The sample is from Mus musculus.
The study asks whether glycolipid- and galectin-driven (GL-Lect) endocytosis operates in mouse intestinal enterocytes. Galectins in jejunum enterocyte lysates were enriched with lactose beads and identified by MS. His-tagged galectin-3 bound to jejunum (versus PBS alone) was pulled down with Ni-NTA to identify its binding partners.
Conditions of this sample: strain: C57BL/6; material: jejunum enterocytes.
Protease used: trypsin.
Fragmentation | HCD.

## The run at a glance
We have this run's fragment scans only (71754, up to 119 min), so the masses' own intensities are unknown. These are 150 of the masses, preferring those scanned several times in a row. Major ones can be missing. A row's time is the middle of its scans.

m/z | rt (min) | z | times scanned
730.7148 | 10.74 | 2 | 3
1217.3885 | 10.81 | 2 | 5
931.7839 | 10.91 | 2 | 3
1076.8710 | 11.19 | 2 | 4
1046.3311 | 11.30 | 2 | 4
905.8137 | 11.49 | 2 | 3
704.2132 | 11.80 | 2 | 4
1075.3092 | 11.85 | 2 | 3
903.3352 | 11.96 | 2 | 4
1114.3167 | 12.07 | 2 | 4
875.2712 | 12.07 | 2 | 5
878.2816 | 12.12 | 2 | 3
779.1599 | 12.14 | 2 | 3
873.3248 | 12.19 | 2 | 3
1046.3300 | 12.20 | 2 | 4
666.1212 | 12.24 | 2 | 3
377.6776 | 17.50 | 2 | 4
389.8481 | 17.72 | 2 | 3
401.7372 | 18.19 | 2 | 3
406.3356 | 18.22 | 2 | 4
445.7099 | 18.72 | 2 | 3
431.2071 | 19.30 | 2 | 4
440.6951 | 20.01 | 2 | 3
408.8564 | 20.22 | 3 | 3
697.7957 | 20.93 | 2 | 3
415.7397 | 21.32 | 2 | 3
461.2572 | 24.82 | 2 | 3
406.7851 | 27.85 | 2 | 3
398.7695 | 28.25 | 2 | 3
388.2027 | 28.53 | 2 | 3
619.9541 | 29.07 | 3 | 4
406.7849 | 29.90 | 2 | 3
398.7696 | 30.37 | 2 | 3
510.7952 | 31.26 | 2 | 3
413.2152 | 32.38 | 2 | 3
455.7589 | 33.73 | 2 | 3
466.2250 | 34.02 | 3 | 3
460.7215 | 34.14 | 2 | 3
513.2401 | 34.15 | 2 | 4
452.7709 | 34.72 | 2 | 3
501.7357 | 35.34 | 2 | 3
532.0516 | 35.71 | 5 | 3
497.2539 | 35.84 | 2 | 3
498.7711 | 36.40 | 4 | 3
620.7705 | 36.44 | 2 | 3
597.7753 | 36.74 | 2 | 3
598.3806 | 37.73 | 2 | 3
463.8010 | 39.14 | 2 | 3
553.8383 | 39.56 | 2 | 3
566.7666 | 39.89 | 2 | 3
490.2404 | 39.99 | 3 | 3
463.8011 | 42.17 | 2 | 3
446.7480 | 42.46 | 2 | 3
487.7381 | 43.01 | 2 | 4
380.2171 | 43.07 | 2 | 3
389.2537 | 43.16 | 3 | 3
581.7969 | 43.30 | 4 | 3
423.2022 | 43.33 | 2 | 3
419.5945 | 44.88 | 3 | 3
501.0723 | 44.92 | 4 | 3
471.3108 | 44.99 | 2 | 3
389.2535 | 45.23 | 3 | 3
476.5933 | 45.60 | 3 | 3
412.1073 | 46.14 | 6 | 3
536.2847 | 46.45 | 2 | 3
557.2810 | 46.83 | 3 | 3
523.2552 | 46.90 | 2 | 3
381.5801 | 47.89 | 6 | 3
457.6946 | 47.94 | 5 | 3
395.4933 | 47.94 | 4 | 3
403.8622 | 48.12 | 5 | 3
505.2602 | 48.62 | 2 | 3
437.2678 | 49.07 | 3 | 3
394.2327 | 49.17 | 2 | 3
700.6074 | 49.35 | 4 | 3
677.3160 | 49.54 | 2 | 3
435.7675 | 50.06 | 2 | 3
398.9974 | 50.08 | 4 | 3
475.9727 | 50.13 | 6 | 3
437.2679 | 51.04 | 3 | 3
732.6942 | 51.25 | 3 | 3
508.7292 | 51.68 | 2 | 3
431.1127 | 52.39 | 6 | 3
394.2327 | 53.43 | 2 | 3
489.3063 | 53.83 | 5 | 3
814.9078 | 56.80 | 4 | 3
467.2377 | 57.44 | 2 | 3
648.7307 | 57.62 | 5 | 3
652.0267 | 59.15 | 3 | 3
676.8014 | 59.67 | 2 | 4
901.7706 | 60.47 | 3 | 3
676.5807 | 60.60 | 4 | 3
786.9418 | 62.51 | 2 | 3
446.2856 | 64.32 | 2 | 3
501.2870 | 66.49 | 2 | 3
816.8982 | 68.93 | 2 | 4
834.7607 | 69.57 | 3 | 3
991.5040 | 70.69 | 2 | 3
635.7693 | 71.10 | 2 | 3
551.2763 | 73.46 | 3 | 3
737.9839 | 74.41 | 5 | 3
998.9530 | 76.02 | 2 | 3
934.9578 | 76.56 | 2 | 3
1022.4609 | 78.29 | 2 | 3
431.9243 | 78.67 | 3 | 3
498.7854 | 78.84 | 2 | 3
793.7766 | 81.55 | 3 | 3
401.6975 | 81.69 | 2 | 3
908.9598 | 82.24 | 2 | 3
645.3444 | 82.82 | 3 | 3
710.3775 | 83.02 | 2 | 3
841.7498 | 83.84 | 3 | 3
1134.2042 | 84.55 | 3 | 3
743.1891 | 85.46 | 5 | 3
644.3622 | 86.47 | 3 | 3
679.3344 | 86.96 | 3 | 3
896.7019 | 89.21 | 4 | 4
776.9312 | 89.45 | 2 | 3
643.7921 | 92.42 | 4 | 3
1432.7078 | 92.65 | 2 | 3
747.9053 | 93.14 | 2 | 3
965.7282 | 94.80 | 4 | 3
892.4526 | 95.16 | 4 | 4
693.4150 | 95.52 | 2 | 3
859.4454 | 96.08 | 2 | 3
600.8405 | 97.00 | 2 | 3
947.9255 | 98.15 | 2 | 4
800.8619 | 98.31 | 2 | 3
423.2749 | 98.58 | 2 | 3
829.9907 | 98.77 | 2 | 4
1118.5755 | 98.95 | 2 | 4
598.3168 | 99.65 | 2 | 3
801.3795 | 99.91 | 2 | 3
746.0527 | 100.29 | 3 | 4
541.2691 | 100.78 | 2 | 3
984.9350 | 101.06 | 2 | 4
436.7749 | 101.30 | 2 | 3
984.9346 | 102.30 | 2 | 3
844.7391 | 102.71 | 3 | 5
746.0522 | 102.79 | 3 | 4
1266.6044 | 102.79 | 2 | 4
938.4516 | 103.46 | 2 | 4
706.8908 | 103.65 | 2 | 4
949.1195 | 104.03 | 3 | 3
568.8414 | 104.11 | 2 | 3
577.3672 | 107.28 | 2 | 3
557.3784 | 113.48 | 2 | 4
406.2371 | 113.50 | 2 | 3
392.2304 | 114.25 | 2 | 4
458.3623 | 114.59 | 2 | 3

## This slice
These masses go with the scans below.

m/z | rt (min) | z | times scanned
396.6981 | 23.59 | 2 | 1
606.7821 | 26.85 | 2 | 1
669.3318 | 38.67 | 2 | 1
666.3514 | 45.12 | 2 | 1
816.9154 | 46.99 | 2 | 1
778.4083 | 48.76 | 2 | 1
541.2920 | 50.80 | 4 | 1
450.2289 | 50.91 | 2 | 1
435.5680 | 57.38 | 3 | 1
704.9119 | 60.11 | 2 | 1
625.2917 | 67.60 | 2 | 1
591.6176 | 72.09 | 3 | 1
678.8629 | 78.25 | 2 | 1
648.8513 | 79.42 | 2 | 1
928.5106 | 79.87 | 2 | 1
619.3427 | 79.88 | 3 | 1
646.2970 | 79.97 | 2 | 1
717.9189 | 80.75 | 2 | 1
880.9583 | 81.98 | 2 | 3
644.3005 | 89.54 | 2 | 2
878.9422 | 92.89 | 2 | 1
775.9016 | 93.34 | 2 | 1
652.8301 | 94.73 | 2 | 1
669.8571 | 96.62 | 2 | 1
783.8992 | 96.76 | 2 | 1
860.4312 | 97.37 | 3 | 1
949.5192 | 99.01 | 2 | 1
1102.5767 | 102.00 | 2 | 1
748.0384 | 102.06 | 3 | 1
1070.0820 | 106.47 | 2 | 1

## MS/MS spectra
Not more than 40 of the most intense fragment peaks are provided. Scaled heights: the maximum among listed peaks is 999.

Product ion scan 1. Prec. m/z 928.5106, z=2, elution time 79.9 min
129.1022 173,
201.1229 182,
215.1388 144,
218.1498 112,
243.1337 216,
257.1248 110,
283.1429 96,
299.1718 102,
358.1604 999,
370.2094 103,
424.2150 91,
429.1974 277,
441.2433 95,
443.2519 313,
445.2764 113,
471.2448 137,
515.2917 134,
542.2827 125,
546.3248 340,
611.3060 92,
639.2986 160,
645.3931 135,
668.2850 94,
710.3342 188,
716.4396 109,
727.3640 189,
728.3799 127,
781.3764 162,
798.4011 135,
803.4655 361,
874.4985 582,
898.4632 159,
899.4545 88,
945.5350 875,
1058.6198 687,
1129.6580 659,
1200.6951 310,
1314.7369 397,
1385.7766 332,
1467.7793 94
Suggested sequence: LEDIANAALAASAVTQVAK
Estimated confidence: 99%
Fragment annotation: y1-H2O at 129.10 | y2-NH3 at 201.12 | a2 at 215.14 | y2 at 218.15 | b2 at 243.13 | ANA internal at 257.12 | IAN internal at 299.17 | b3 at 358.16 | IANA internal at 370.21 | EDIA internal at 429.20 | a4 at 443.25 | y4 at 445.28 | b4 at 471.24 | b5 at 542.28 | y5 at 546.32 | b6-NH3 at 639.30 | y6 at 645.39 | b7-NH3 at 710.33 | b7 at 727.36 | b8-NH3 at 781.38 | b8 at 798.40 | y8 at 803.47 | y9 at 874.50 | y10 at 945.54 | y11 at 1058.62 | y12 at 1129.66 | y13 at 1200.70 | y14 at 1314.74 | y15 at 1385.78

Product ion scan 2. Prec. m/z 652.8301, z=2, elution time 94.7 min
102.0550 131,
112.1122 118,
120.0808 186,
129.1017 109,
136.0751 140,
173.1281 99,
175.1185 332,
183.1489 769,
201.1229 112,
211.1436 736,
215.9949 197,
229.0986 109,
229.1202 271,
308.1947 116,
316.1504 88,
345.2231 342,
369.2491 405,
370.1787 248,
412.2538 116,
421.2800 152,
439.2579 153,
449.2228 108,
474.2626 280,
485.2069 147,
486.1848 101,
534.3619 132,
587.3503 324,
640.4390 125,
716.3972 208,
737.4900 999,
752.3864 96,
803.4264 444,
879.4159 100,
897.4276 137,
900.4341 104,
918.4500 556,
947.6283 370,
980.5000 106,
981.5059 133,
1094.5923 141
Suggested sequence: C(cam)ILDSELEGIR
Estimated confidence: 99%
Fragment annotation: Imm-E at 102.06 | y1 at 175.12 | LDS internal at 316.15 | y3 at 345.22 | y4 at 474.26 | y5 at 587.35 | y6 at 716.40 | y7 at 803.43 | y8-H2O at 900.43 | y8 at 918.45

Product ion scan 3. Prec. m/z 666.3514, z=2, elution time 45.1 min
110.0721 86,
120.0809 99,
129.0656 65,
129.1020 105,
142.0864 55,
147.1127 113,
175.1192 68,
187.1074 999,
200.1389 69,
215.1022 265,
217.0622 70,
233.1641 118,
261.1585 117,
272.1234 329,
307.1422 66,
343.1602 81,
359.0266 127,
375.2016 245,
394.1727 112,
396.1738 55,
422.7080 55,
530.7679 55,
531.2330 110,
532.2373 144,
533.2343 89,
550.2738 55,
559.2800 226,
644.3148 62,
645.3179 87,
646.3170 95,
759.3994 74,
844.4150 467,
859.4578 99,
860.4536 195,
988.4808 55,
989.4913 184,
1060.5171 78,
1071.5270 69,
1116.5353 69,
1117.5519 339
Suggested sequence: IFNIPDEKEAR
Estimated confidence: 90%
Fragment annotation: Imm-F at 120.08 | y1 at 175.12 | a2 at 233.16 | b2 at 261.16 | b3 at 375.20 | y7++ at 422.71 | y7 at 844.42 | y9 at 1071.53
Probably co-isolated: DVGAETLLHSC(cam)K (2+), giving y1 at 147.11 | b2 at 215.10 | b3 at 272.12 | y2 at 307.14 | b4 at 343.16 | y3 at 394.17 | y4 at 531.23 | y5 at 644.31

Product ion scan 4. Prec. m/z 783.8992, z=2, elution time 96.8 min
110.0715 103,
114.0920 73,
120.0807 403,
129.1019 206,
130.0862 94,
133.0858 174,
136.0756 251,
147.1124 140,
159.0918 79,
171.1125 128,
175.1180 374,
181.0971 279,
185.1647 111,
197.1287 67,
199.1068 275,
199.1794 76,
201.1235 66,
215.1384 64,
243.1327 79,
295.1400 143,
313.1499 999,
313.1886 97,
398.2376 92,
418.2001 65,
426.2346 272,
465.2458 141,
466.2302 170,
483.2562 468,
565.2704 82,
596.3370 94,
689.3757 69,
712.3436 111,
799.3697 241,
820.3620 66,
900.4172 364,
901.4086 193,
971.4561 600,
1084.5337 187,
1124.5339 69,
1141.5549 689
Suggested sequence: (ac)-VGNLGLATSFFNER
Estimated confidence: 85%
Fragment annotation: a1 at 114.09 | Imm-F at 120.08 | a2 at 171.11 | y1 at 175.12 | b2-H2O at 181.10 | b2 at 199.11 | b3-H2O at 295.14 | b3 at 313.15 | a4 at 398.24 | y3 at 418.20 | b4 at 426.23 | b5-H2O at 465.25 | b5-NH3 at 466.23 | b5 at 483.26 | y4 at 565.27 | b6 at 596.34 | y5 at 712.34 | y6 at 799.37 | y7 at 900.42 | y8 at 971.46 | y9 at 1084.53 | y10-NH3 at 1124.53 | y10 at 1141.55

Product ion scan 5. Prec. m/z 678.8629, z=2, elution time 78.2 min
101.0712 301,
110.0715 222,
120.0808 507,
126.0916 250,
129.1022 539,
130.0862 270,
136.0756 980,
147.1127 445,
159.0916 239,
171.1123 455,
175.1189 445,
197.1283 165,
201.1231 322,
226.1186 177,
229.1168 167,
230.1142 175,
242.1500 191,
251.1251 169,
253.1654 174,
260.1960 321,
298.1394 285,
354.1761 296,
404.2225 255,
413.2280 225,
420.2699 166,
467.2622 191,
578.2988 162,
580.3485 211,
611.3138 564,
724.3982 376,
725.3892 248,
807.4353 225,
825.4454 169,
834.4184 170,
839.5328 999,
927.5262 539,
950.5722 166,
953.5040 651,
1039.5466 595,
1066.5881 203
Suggested sequence: (ac)-KFPFGYISDLK
Estimated confidence: 25%
Alternatives: K(ac)FPFGYISDLK [10%]
These differ only in where the modification sits.
Fragment annotation, taking the likeliest candidate: Imm-F at 120.08 | y1-H2O at 129.10 | y1-NH3 at 130.09 | Imm-Y at 136.08 | y1 at 147.11 | b1 at 171.11 | y2 at 260.20 | PFGYI internal at 578.30 | y9 at 1039.55

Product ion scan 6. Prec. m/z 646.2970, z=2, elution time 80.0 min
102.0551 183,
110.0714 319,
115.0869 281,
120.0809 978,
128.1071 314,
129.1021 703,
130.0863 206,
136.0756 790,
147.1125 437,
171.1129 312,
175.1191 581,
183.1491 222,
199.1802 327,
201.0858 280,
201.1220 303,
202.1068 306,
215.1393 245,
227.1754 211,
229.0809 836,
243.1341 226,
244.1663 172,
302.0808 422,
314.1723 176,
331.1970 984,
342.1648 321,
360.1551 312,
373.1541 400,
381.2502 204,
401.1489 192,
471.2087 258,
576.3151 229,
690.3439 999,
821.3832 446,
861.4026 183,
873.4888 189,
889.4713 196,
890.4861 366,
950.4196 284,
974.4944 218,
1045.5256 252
Suggested sequence: (ac)-ADIEMPFDPSK
Estimated confidence: 85%
Fragment annotation: Imm-E at 102.06 | Imm-F at 120.08 | y1-H2O at 129.10 | y1-NH3 at 130.09 | y1 at 147.11 | a2 at 201.09 | IE-CO internal at 215.14 | b2 at 229.08 | IE internal at 243.13 | a3 at 314.17 | y3 at 331.20 | b3 at 342.16 | PFD internal at 360.16 | b4 at 471.21 | y6 at 690.34 | y7 at 821.38 | y8 at 950.42

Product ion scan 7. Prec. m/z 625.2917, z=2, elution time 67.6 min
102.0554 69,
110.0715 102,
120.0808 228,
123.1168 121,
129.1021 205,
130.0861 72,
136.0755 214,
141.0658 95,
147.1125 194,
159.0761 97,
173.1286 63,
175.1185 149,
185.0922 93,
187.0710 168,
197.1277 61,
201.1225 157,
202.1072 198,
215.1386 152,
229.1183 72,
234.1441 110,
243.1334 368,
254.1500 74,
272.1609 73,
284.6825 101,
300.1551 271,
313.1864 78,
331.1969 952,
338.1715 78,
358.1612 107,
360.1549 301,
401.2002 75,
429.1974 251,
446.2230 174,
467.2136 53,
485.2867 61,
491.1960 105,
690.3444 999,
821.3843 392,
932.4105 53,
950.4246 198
Compared with scan 6, this peptide measures about 42.01 Da lighter. Recurring here: scan 6's y1, y3, y6, y7 and y8. Moved by the same mass: that scan's b2 to 187.07, b3 to 300.16, b4 to 429.20.
Suggested sequence: ADIEMPFDPSK
Estimated confidence: 99%
Fragment annotation: Imm-E at 102.06 | Imm-F at 120.08 | y1-H2O at 129.10 | y1-NH3 at 130.09 | y1 at 147.11 | a2 at 159.08 | PS internal at 185.09 | b2 at 187.07 | DI-CO internal at 201.12 | IE-CO internal at 215.14 | DI internal at 229.12 | y2 at 234.14 | IE internal at 243.13 | a3 at 272.16 | b3 at 300.16 | y3-H2O at 313.19 | y3 at 331.20 | DIE internal at 358.16 | PFD internal at 360.15 | a4 at 401.20 | b4 at 429.20 | y4 at 446.22 | MPFD internal at 491.20 | y6 at 690.34 | y7 at 821.38 | y8-H2O at 932.41 | y8 at 950.42

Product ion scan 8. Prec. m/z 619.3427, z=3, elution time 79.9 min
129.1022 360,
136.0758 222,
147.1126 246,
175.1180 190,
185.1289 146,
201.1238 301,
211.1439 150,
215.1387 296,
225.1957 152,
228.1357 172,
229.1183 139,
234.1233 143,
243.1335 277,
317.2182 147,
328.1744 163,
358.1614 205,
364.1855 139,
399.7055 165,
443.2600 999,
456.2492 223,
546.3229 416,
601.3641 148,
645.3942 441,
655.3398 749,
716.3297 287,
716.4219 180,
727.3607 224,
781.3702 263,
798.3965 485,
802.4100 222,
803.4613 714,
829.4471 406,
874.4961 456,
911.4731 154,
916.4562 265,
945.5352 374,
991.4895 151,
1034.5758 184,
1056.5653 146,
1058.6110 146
The same neutral mass as scan 1, in a different charge state and at about the same time. The peaks in common include that scan's b7, b8, y5, y6, y8, y9, y10 and y11.
Suggested sequence: LEDIANAALAASAVTQVAK
Estimated confidence: 99%
Fragment annotation: y1-H2O at 129.10 | y1 at 147.11 | IA internal at 185.13 | y2-NH3 at 201.12 | a2 at 215.14 | QV internal at 228.14 | DI internal at 229.12 | b2 at 243.13 | y3 at 317.22 | b3 at 358.16 | y5 at 546.32 | y6 at 645.39 | y7 at 716.42 | b7 at 727.36 | b8-NH3 at 781.37 | b8 at 798.40 | y8 at 803.46 | y9 at 874.50 | b9 at 911.47 | y10 at 945.54 | y11 at 1058.61

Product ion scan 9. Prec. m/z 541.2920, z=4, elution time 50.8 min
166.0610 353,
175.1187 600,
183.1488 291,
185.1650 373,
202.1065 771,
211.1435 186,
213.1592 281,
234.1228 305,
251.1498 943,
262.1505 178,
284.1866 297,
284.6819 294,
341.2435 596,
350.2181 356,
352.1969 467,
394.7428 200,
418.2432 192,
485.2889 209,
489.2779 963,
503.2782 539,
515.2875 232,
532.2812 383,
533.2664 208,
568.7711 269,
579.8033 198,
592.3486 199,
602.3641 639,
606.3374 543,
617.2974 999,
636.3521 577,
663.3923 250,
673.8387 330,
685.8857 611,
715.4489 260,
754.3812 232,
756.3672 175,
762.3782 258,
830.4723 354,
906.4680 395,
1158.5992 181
Suggested sequence: LQHINPLLPTC(cam)LNKEESR
Estimated confidence: 90%
Fragment annotation: y1 at 175.12 | y2 at 262.15 | b6++ at 352.20 | y9++ at 568.77 | b5 at 606.34 | y10++ at 617.30 | y11++ at 673.84 | y6 at 762.38
Probably co-isolated: IHVLEAQDLIAKDR (3+), giving b2 at 251.15 | b3 at 350.22 | y3 at 418.24 | y4 at 489.28 | b5 at 592.35 | y5 at 602.36 | y6 at 715.45 | y7 at 830.47 | b8 at 906.47

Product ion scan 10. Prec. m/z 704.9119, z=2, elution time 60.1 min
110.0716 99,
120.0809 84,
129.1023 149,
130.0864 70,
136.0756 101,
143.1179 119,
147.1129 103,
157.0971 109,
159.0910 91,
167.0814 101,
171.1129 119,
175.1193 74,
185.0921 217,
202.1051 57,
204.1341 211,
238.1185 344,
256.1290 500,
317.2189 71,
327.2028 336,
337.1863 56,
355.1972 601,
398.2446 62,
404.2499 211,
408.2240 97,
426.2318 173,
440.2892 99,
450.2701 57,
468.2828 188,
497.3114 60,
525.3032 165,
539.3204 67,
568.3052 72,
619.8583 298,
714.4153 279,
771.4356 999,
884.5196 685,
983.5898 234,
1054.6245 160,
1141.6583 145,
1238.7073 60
Suggested sequence: VAPSAVLGPNVSIGK
Estimated confidence: 99%
Fragment annotation: y1-H2O at 129.10 | y1-NH3 at 130.09 | a2 at 143.12 | y1 at 147.11 | PS-CO internal at 157.10 | PS-H2O internal at 167.08 | b2 at 171.11 | PS internal at 185.09 | y2 at 204.13 | APS-H2O internal at 238.12 | APS internal at 256.13 | y3 at 317.22 | a4 at 327.20 | b4-H2O at 337.19 | b4 at 355.20 | y4 at 404.25 | b5-H2O at 408.22 | b5 at 426.23 | PSAVL internal at 468.28 | a6 at 497.31 | b6 at 525.30 | PNVSIG internal at 568.31 | y13++ at 619.86 | y7 at 714.42 | y8 at 771.44 | y9 at 884.52 | y10 at 983.59 | y11 at 1054.62 | y12 at 1141.66 | y13 at 1238.71

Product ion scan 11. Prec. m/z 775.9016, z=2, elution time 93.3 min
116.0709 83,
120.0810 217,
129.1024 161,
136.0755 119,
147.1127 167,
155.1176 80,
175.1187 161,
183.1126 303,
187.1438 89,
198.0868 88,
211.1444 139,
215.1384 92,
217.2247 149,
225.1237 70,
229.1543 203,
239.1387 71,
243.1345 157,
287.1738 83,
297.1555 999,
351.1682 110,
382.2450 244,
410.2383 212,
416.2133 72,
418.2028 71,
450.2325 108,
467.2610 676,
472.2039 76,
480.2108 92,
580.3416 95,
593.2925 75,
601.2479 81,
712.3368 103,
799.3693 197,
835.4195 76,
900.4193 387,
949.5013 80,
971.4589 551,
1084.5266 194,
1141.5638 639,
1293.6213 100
Compared with scan 4, the neutral mass is about 16.00 Da lighter. Recurring here: that scan's y1, y3, y5, y6, y7, y8, y9 and y10. Moved by the same mass: that scan's b2 to 183.11, b3 to 297.16, b4 to 410.24, b5 to 467.26, b6 to 580.34.
Suggested sequence: (+26)-VGNLGLATSFFNER
Estimated confidence: 90%
Fragment annotation: Imm-F at 120.08 | a2 at 155.12 | y1 at 175.12 | b2 at 183.11 | b3 at 297.16 | a4 at 382.25 | b4 at 410.24 | y3 at 418.20 | b5-NH3 at 450.23 | b5 at 467.26 | b6 at 580.34 | y5 at 712.34 | y6 at 799.37 | y7 at 900.42 | y8 at 971.46 | y9 at 1084.53 | y10 at 1141.56

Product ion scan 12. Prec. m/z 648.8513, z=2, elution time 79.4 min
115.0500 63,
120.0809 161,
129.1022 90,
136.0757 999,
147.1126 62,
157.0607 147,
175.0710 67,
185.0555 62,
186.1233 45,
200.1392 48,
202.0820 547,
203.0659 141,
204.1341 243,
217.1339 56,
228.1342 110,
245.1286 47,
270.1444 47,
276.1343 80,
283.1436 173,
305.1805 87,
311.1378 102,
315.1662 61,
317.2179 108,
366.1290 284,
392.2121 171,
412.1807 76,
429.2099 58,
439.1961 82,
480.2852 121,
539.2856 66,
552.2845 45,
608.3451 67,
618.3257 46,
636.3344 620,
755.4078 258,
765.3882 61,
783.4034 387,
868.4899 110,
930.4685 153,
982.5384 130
Suggested sequence: SNLNIFQYIGK
Estimated confidence: 99%
Fragment annotation: Imm-F at 120.08 | y1-H2O at 129.10 | Imm-Y at 136.08 | y1 at 147.11 | b2-NH3 at 185.06 | y2-H2O at 186.12 | NL-CO internal at 200.14 | b2 at 202.08 | y2 at 204.13 | NL internal at 228.13 | FQ internal at 276.13 | b3 at 315.17 | y3 at 317.22 | b4-NH3 at 412.18 | b4 at 429.21 | FQY internal at 439.20 | y4 at 480.29 | IFQY internal at 552.28 | y5 at 608.35 | y6 at 755.41 | y7 at 868.49 | y8 at 982.54
Probably co-isolated: SDYFFPFSTGK (2+), giving b2 at 203.07 | y3 at 305.18 | b3 at 366.13 | y4 at 392.21 | y5 at 539.29 | y6 at 636.33 | y7 at 783.40 | y8 at 930.47

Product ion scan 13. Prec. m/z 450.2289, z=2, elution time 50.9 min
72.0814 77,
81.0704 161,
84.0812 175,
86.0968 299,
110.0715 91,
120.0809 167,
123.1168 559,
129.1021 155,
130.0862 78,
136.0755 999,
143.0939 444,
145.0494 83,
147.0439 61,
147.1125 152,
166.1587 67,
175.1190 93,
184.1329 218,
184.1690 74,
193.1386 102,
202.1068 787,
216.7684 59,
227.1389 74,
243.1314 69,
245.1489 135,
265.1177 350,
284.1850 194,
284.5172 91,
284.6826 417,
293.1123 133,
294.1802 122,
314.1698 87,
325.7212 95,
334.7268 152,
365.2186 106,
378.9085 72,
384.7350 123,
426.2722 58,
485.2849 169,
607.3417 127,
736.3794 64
Suggested sequence: YELEAFK
Estimated confidence: 99%
Fragment annotation: Imm-K-NH3 at 84.08 | Imm-L/I at 86.10 | Imm-F at 120.08 | y1-H2O at 129.10 | y1-NH3 at 130.09 | Imm-Y at 136.08 | y1 at 147.11 | a2 at 265.12 | b2 at 293.11 | y2 at 294.18 | LEA internal at 314.17 | y3 at 365.22 | y5 at 607.34 | y6 at 736.38

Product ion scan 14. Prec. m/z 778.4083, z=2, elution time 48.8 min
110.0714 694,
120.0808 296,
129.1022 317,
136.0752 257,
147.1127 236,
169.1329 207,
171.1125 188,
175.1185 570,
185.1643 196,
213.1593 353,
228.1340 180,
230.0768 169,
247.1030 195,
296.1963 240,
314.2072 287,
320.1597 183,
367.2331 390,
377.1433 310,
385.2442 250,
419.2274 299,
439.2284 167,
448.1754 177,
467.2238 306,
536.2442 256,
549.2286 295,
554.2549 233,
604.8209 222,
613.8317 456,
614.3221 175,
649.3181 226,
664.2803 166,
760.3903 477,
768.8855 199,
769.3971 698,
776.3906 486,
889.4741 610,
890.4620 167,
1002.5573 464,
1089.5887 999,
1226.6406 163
Suggested sequence: ESLHSIISNTEAVR
Estimated confidence: 90%
Fragment annotation: Imm-H at 110.07 | AV internal at 171.11 | y1 at 175.12 | SII-H2O internal at 296.20 | SII internal at 314.21 | a4 at 439.23 | b4 at 467.22 | b5-H2O at 536.24 | b5 at 554.25 | y11-H2O++ at 604.82 | y11++ at 613.83 | parent-H2O++ at 769.40 | y7 at 776.39 | y8 at 889.47 | y9 at 1002.56 | y10 at 1089.59 | y11 at 1226.64

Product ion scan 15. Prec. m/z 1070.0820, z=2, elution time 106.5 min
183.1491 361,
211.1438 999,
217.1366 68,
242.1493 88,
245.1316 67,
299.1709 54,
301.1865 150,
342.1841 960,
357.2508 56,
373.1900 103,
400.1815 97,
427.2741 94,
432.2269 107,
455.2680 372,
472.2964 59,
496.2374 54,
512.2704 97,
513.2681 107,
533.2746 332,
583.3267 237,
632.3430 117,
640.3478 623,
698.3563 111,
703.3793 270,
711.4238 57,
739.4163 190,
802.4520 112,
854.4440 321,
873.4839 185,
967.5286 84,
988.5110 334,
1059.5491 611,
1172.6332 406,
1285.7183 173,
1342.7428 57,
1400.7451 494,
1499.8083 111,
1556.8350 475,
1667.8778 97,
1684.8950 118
Suggested sequence: AVQHFYNIKLEGKVPMHK
Estimated confidence: 45%
Alternatives: AVAAAAQAGLLRQQEELDRK as its M+1 isotope [5%]
Another sequence also explains some of the peaks.
Fragment annotation, taking the likeliest candidate: b3 at 299.17 | y4 at 512.27 | y6 at 739.42 | b17-NH3++ at 988.51 | b12 at 1400.75 | y13 at 1556.84

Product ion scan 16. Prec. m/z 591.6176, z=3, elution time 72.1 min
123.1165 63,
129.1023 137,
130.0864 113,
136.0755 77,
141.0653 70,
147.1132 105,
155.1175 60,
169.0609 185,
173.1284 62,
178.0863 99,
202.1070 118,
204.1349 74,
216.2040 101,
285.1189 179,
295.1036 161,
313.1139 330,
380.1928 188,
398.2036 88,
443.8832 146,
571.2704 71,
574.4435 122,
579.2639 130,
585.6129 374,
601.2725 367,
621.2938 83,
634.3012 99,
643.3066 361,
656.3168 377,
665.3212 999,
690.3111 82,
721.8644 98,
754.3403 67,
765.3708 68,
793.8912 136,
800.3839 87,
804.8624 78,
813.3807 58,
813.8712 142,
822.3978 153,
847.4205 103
Suggested sequence: EGGSIPVTLTFQEATGK, carrying a calcium ion in place of two protons (+37.947 Da) at an undetermined site
Estimated confidence: 40%
Fragment annotation: y1-H2O at 129.10 | y1-NH3 at 130.09 | y1 at 147.11 | b2-H2O at 169.06 | y2 at 204.13 | b4-H2O at 313.11 | parent-H2O+++ at 585.61 | y12-H2O++ at 656.32 | y12++ at 665.32 | y13++ at 721.86 | y15++ at 793.89 | y16++ at 822.40

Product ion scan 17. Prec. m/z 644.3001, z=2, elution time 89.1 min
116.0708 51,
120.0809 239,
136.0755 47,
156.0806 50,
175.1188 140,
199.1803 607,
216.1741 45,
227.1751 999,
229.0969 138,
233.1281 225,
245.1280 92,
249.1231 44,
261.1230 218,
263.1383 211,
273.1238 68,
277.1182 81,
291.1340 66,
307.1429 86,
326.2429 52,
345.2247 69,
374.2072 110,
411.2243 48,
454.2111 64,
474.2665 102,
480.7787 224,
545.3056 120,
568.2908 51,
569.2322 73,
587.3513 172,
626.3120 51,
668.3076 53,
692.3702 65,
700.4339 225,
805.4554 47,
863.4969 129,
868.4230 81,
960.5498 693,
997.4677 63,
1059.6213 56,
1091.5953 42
Suggested sequence: (ac)-TFESLVDFC(cam)K
Estimated confidence: 75%
Fragment annotation: a1 at 116.07 | Imm-F at 120.08 | a2 at 263.14 | b2-H2O at 273.12 | b2 at 291.13 | y2 at 307.14 | y3 at 454.21 | y5 at 668.31 | y7 at 868.42 | y8 at 997.47

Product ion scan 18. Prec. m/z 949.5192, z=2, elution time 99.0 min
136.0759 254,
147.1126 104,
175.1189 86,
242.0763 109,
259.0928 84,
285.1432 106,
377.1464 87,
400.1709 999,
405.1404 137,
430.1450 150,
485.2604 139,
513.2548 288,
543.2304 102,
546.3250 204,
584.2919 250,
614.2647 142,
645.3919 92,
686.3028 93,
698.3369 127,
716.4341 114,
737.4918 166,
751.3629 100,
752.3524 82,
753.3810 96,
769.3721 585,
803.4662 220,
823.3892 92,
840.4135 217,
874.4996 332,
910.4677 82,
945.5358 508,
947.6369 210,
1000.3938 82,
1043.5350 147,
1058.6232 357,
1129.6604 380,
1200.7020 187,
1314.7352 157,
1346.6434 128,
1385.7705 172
Against scan 1, this peptide measures about 42.02 Da heavier. Recurring here: scan 1's y8, y9, y10, y11, y12, y13, y14 and y15. Shifted by that mass: scan 1's b2 to 285.14, b3 to 400.17, b4 to 513.25, b5 to 584.29, b7 to 769.37.
Suggested sequence: (ac)-LEDIANAALAASAVTQVAK
Estimated confidence: 90%
Fragment annotation: y1 at 147.11 | b2 at 285.14 | b3 at 400.17 | a4 at 485.26 | b4 at 513.25 | y5 at 546.33 | b5 at 584.29 | y6 at 645.39 | b6 at 698.34 | y7 at 716.43 | b7-H2O at 751.36 | b7-NH3 at 752.35 | b7 at 769.37 | y8 at 803.47 | b8-NH3 at 823.39 | b8 at 840.41 | y9 at 874.50 | y10 at 945.54 | y11 at 1058.62 | y12 at 1129.66 | y13 at 1200.70 | y14 at 1314.74 | y15 at 1385.77

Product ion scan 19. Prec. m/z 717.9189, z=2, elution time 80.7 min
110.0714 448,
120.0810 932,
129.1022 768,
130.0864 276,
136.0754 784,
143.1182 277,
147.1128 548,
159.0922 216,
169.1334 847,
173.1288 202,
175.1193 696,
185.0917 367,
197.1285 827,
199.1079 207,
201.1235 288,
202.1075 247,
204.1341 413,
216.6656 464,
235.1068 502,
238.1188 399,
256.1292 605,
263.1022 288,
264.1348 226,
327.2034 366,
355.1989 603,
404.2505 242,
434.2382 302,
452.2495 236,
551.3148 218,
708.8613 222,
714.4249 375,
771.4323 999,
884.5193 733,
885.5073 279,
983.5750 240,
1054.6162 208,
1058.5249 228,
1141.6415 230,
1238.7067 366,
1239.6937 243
Relative to scan 10, this peptide measures about 26.01 Da heavier. Recurring here: scan 10's y2, y4, y8, y9, y10, y11, y12 and y13. Shifted by that mass: that scan's b2 to 197.13, b5 to 452.25, b6 to 551.31.
Suggested sequence: (+26)-VAPSAVLGPNVSIGK
Estimated confidence: 90%
Fragment annotation: y1-H2O at 129.10 | y1-NH3 at 130.09 | y1 at 147.11 | a2 at 169.13 | SI-CO internal at 173.13 | PS internal at 185.09 | b2 at 197.13 | SI internal at 201.12 | y2 at 204.13 | APS-H2O internal at 238.12 | APS internal at 256.13 | PSAV internal at 355.20 | y4 at 404.25 | b5-H2O at 434.24 | b5 at 452.25 | b6 at 551.31 | y8 at 771.43 | y9 at 884.52 | y10 at 983.58 | y11 at 1054.62 | y12 at 1141.64 | y13 at 1238.71

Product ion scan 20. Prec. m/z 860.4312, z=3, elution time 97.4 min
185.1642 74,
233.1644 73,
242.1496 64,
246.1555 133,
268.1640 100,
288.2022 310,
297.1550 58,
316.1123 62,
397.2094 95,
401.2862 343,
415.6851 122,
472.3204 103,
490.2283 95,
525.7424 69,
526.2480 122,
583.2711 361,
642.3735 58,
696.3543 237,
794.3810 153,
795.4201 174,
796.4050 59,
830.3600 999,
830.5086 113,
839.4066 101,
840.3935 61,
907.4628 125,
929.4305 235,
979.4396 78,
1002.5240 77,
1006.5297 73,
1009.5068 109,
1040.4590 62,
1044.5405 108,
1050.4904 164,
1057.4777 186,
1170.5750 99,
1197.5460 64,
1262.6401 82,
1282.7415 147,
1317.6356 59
Suggested sequence: VLPAQATEYAFAFIQVPQDEDAR
Estimated confidence: 90%
Fragment annotation: a2 at 185.16 | y2 at 246.16 | PAQ internal at 297.16 | EDA internal at 316.11 | y7++ at 415.69 | y4 at 490.23 | y7 at 830.36 | y8 at 929.43 | y9-NH3 at 1040.46 | b10 at 1044.54 | y9 at 1057.48 | y10 at 1170.58 | b12 at 1262.64 | y11 at 1317.64

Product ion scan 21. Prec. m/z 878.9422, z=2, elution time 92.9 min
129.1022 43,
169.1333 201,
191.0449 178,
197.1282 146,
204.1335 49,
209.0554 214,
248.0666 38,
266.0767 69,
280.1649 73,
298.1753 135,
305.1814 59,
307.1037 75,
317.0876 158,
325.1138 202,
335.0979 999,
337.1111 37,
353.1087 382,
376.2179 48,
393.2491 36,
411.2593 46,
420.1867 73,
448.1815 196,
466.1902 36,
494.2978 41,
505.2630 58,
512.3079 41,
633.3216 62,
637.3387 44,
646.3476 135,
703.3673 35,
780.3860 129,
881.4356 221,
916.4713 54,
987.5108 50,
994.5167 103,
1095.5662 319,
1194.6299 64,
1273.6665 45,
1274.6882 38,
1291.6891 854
Suggested sequence: EGGSIPVTLTFQEATGK with a sodium ion in place of a proton (+21.982 Da) (unlocalised)
Estimated confidence: 90%
Fragment annotation: y1-H2O at 129.10 | PV-CO internal at 169.13 | b2-H2O at 191.04 | PV internal at 197.13 | y2 at 204.13 | b2 at 209.06 | b3-H2O at 248.07 | b3 at 266.08 | SIP-H2O internal at 280.16 | SIP internal at 298.18 | y3 at 305.18 | a4 at 325.11 | b4-H2O at 335.10 | b4 at 353.11 | y4 at 376.22 | IPVT internal at 411.26 | b5-H2O at 448.18 | b5 at 466.19 | y5 at 505.26 | PVTLT internal at 512.31 | y6 at 633.32 | y12-H2O++ at 637.34 | y12++ at 646.35 | y7 at 780.39 | y8 at 881.44 | y9 at 994.52 | y10 at 1095.57 | y11 at 1194.63 | y12-H2O at 1273.67 | y12 at 1291.69

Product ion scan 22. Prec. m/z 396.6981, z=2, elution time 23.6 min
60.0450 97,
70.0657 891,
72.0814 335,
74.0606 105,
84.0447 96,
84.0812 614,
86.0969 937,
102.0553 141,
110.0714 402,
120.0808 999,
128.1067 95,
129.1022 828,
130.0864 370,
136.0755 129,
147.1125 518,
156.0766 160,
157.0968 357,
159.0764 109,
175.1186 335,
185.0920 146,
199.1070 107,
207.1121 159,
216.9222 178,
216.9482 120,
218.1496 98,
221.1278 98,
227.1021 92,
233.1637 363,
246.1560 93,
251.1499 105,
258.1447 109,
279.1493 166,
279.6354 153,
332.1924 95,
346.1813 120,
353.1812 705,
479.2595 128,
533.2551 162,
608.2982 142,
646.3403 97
Suggested sequence: SPEFNAK
Estimated confidence: 99%
Fragment annotation: a1 at 60.05 | Imm-P at 70.07 | Imm-E-H2O at 84.04 | Imm-K-NH3 at 84.08 | Imm-E at 102.06 | Imm-F at 120.08 | y1-H2O at 129.10 | y1-NH3 at 130.09 | y1 at 147.11 | a2 at 157.10 | b2 at 185.09 | PE-CO internal at 199.11 | y2 at 218.15 | PE internal at 227.10 | y3 at 332.19 | y6++ at 353.18 | y4 at 479.26 | y5 at 608.30

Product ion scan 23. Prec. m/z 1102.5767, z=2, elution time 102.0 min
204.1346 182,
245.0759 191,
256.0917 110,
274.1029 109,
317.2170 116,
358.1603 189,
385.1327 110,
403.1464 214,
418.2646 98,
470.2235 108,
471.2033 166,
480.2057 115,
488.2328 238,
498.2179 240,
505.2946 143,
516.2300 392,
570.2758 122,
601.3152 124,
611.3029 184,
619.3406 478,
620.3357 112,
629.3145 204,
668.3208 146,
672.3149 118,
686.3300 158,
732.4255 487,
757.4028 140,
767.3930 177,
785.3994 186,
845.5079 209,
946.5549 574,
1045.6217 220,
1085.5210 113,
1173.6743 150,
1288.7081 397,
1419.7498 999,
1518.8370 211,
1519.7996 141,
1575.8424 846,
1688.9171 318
Suggested sequence: GTDELLGVMDQVTIINSTLGK
Estimated confidence: 99%
Fragment annotation: y2 at 204.13 | DE internal at 245.08 | b3-H2O at 256.09 | b3 at 274.10 | y3 at 317.22 | DEL internal at 358.16 | b4-H2O at 385.13 | b4 at 403.15 | y4 at 418.26 | a5 at 488.23 | b5-H2O at 498.22 | y5 at 505.29 | b5 at 516.23 | a6 at 601.32 | b6-H2O at 611.30 | y6 at 619.34 | b6 at 629.31 | b7-H2O at 668.32 | b7 at 686.33 | y7 at 732.43 | a8 at 757.40 | b8-H2O at 767.39 | b8 at 785.40 | y8 at 845.51 | y9 at 946.55 | y10 at 1045.62 | y11 at 1173.67 | y12 at 1288.71 | y13 at 1419.75 | y14 at 1518.84 | y15 at 1575.84 | y16 at 1688.92

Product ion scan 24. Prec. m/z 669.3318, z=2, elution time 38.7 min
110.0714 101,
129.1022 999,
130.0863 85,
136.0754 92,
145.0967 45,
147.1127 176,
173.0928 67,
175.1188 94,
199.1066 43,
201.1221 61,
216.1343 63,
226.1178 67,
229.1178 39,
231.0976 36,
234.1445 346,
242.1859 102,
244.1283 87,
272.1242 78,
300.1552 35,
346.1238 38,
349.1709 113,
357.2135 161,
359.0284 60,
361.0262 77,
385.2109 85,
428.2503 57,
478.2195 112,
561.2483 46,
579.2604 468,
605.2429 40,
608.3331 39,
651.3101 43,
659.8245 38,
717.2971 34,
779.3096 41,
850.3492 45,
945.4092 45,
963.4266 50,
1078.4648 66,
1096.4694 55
Suggested sequence: KLDAVYYYM(ox)R
Estimated confidence: 65%
Fragment annotation: Imm-Y at 136.08 | y1 at 175.12 | b2 at 242.19 | b3 at 357.21 | b4 at 428.25 | y8-H2O at 1078.46 | y8 at 1096.47

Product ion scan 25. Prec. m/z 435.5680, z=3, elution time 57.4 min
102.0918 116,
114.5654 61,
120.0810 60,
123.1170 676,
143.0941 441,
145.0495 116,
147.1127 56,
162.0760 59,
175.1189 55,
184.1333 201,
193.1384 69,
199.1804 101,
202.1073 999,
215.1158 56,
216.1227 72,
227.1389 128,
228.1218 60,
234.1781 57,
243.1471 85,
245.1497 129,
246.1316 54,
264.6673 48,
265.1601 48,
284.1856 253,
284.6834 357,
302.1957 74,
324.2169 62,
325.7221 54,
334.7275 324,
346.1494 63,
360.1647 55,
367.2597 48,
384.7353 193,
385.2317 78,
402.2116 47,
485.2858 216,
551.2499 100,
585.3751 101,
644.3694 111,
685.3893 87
Suggested sequence: KDIGNIISDAMK
Estimated confidence: 35%
Fragment annotation: y1 at 147.11 | y5 at 551.25

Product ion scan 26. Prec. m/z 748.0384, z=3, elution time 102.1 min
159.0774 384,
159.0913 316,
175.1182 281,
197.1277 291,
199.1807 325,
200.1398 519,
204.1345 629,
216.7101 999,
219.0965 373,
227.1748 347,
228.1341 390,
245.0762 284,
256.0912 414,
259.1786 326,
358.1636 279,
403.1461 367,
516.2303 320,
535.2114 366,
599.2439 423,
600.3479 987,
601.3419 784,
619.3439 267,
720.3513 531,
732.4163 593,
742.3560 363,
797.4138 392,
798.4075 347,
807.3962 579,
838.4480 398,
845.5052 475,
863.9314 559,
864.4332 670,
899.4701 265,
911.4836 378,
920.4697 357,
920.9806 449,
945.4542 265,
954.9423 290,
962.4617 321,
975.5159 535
Suggested sequence: GTDELLGVMDQVTIINSTLGK, carrying a potassium ion in place of a proton (+37.956 Da) at an undetermined site
Estimated confidence: 40%
Fragment annotation: b2 at 159.08 | LL-CO internal at 199.18 | QV-CO internal at 200.14 | y2 at 204.13 | LL internal at 227.17 | QV internal at 228.13 | DE internal at 245.08 | b3-H2O at 256.09 | b4 at 403.15 | b5 at 516.23 | y6-H2O at 601.34 | y6 at 619.34 | y13-H2O++ at 720.35 | y7 at 732.42 | parent-NH3+++ at 742.36 | y15-H2O++ at 798.41 | y15++ at 807.40 | y8 at 845.51 | y16++ at 863.93 | y16++ 13C at 864.43 | y17-H2O++ at 911.48 | y17++ at 920.47

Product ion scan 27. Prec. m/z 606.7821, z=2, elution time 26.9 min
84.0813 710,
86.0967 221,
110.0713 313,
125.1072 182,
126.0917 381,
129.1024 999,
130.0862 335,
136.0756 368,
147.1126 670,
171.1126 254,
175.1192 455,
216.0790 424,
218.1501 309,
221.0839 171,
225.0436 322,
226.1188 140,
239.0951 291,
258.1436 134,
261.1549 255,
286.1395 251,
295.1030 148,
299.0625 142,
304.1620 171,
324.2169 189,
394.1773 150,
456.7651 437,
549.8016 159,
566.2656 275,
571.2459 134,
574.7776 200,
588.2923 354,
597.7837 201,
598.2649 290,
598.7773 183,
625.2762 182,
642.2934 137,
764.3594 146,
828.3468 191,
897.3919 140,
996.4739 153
Suggested sequence: (ac)-KDVDAAYM(ox)NK
Estimated confidence: 75%
Alternatives: K(ac)DVDAAYM(ox)NK [5%]
These differ only in where the modification sits.
Fragment annotation, taking the likeliest candidate: Imm-K-NH3 at 84.08 | y1-H2O at 129.10 | y1-NH3 at 130.09 | Imm-Y at 136.08 | y1 at 147.11 | b1 at 171.11 | a2 at 258.14 | y2 at 261.15 | b2 at 286.14 | parent-CH4SO++ at 574.78 | parent-NH3++ at 598.26 | b6-NH3 at 625.28 | y5 at 642.29 | y7-CH4SO at 764.36 | y7 at 828.35

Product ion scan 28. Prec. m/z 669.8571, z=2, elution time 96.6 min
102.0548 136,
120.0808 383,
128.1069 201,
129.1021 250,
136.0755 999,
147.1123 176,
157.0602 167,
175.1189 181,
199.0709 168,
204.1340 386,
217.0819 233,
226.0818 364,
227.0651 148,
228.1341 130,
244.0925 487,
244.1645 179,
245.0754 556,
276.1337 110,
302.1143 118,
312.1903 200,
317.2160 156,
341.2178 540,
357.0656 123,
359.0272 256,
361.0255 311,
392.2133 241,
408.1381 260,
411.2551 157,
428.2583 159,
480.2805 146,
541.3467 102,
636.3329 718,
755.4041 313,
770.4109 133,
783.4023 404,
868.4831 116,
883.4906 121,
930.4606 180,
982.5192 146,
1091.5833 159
Against scan 12, this peptide measures about 42.01 Da heavier. The peaks in common include that scan's y1, y2, y3, y4, y6, y7 and y8. Shifted by that mass: that scan's b2 to 244.09.
Suggested sequence: (ac)-SNLNIFQYIGK
Estimated confidence: 80%
Fragment annotation: a1 at 102.05 | Imm-F at 120.08 | y1-H2O at 129.10 | Imm-Y at 136.08 | y1 at 147.11 | y2 at 204.13 | b2-H2O at 226.08 | b2-NH3 at 227.07 | b2 at 244.09 | y3 at 317.22 | LNI internal at 341.22 | y4 at 480.28 | y6 at 755.40 | y7 at 868.48 | y8 at 982.52

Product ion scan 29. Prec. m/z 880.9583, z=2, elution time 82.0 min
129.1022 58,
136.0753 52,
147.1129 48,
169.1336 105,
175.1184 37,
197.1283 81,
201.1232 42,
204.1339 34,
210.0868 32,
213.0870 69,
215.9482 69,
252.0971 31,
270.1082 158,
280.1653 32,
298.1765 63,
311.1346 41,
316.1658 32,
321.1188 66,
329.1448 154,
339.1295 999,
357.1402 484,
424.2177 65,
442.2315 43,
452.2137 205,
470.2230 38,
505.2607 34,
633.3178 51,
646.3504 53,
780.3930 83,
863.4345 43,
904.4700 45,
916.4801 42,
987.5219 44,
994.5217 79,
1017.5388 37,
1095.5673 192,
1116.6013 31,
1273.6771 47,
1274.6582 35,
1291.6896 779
Relative to scan 21, the neutral mass is about 4.03 Da heavier. Recurring here: that scan's y2, y5, y6, y7, y9, y10, y12 and y12++. Shifted by that mass: scan 21's b2 to 213.09, b3 to 270.11, b4 to 357.14, b5 to 470.22.
Suggested sequence: (+26)-EGGSIPVTLTFQEATGK
Estimated confidence: 90%
Fragment annotation: y1-H2O at 129.10 | y1 at 147.11 | PV-CO internal at 169.13 | PV internal at 197.13 | SI internal at 201.12 | y2 at 204.13 | b2 at 213.09 | b3-H2O at 252.10 | b3 at 270.11 | SIP-H2O internal at 280.17 | SIP internal at 298.18 | a4 at 329.14 | b4-H2O at 339.13 | b4 at 357.14 | a5 at 442.23 | b5-H2O at 452.21 | b5 at 470.22 | y5 at 505.26 | y6 at 633.32 | y12++ at 646.35 | y7 at 780.39 | y9 at 994.52 | y10 at 1095.57 | y12-H2O at 1273.68 | y12-NH3 at 1274.66 | y12 at 1291.69

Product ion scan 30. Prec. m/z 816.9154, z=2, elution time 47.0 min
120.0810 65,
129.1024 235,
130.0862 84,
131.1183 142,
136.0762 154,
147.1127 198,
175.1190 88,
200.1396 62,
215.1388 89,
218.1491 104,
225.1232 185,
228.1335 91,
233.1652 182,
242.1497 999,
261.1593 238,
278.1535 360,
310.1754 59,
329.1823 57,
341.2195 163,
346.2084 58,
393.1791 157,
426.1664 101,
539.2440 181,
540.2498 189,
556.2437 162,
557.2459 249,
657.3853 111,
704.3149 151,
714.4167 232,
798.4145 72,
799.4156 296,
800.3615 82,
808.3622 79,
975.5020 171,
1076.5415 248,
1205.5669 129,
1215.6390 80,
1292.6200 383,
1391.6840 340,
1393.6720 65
Suggested sequence: IQVSETC(cam)TGPTLQAK
Estimated confidence: 99%
Fragment annotation: y1-H2O at 129.10 | y1-NH3 at 130.09 | y1 at 147.11 | y2-H2O at 200.14 | TL internal at 215.14 | y2 at 218.15 | b2-NH3 at 225.12 | QV internal at 228.13 | b2 at 242.15 | y3-NH3 at 329.18 | b3 at 341.22 | y3 at 346.21 | y6 at 657.39 | y7 at 714.42 | b7-H2O at 800.36 | y9 at 975.50 | y10 at 1076.54 | y11 at 1205.57 | y12 at 1292.62 | y13 at 1391.68

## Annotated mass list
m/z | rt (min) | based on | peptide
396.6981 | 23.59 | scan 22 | SPEFNAK
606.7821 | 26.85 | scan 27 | (ac)-KDVDAAYM(ox)NK (site uncertain)
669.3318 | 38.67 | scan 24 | KLDAVYYYM(ox)R (uncertain)
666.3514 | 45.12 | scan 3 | IFNIPDEKEAR
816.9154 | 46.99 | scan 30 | IQVSETC(cam)TGPTLQAK
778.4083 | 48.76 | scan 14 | ESLHSIISNTEAVR
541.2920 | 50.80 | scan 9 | LQHINPLLPTC(cam)LNKEESR
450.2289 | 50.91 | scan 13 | YELEAFK
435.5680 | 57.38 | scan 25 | KDIGNIISDAMK (only a guess)
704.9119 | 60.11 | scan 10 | VAPSAVLGPNVSIGK
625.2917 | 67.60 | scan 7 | ADIEMPFDPSK
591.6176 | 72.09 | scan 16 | EGGSIPVTLTFQEATGK with a calcium ion in place of two protons (+37.947 Da) (unlocalised) (only a guess)
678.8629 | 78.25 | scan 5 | (ac)-KFPFGYISDLK (only a guess)
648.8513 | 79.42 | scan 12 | SNLNIFQYIGK
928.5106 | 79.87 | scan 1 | LEDIANAALAASAVTQVAK
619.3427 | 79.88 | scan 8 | LEDIANAALAASAVTQVAK
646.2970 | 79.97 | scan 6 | (ac)-ADIEMPFDPSK
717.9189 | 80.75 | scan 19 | (+26)-VAPSAVLGPNVSIGK
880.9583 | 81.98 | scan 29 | (+26)-EGGSIPVTLTFQEATGK
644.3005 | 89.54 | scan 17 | (ac)-TFESLVDFC(cam)K (uncertain)
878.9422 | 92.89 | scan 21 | EGGSIPVTLTFQEATGK, carrying a sodium ion in place of a proton (+21.982 Da) at an undetermined site
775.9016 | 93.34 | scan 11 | (+26)-VGNLGLATSFFNER
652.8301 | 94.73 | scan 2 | C(cam)ILDSELEGIR
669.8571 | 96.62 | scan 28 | (ac)-SNLNIFQYIGK (uncertain)
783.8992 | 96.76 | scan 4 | (ac)-VGNLGLATSFFNER
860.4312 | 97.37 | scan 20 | VLPAQATEYAFAFIQVPQDEDAR
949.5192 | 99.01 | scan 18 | (ac)-LEDIANAALAASAVTQVAK
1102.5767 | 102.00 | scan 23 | GTDELLGVMDQVTIINSTLGK
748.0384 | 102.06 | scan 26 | GTDELLGVMDQVTIINSTLGK with a potassium ion in place of a proton (+37.956 Da) (unlocalised) (only a guess)
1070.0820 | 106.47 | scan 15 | AVQHFYNIKLEGKVPMHK (only a guess)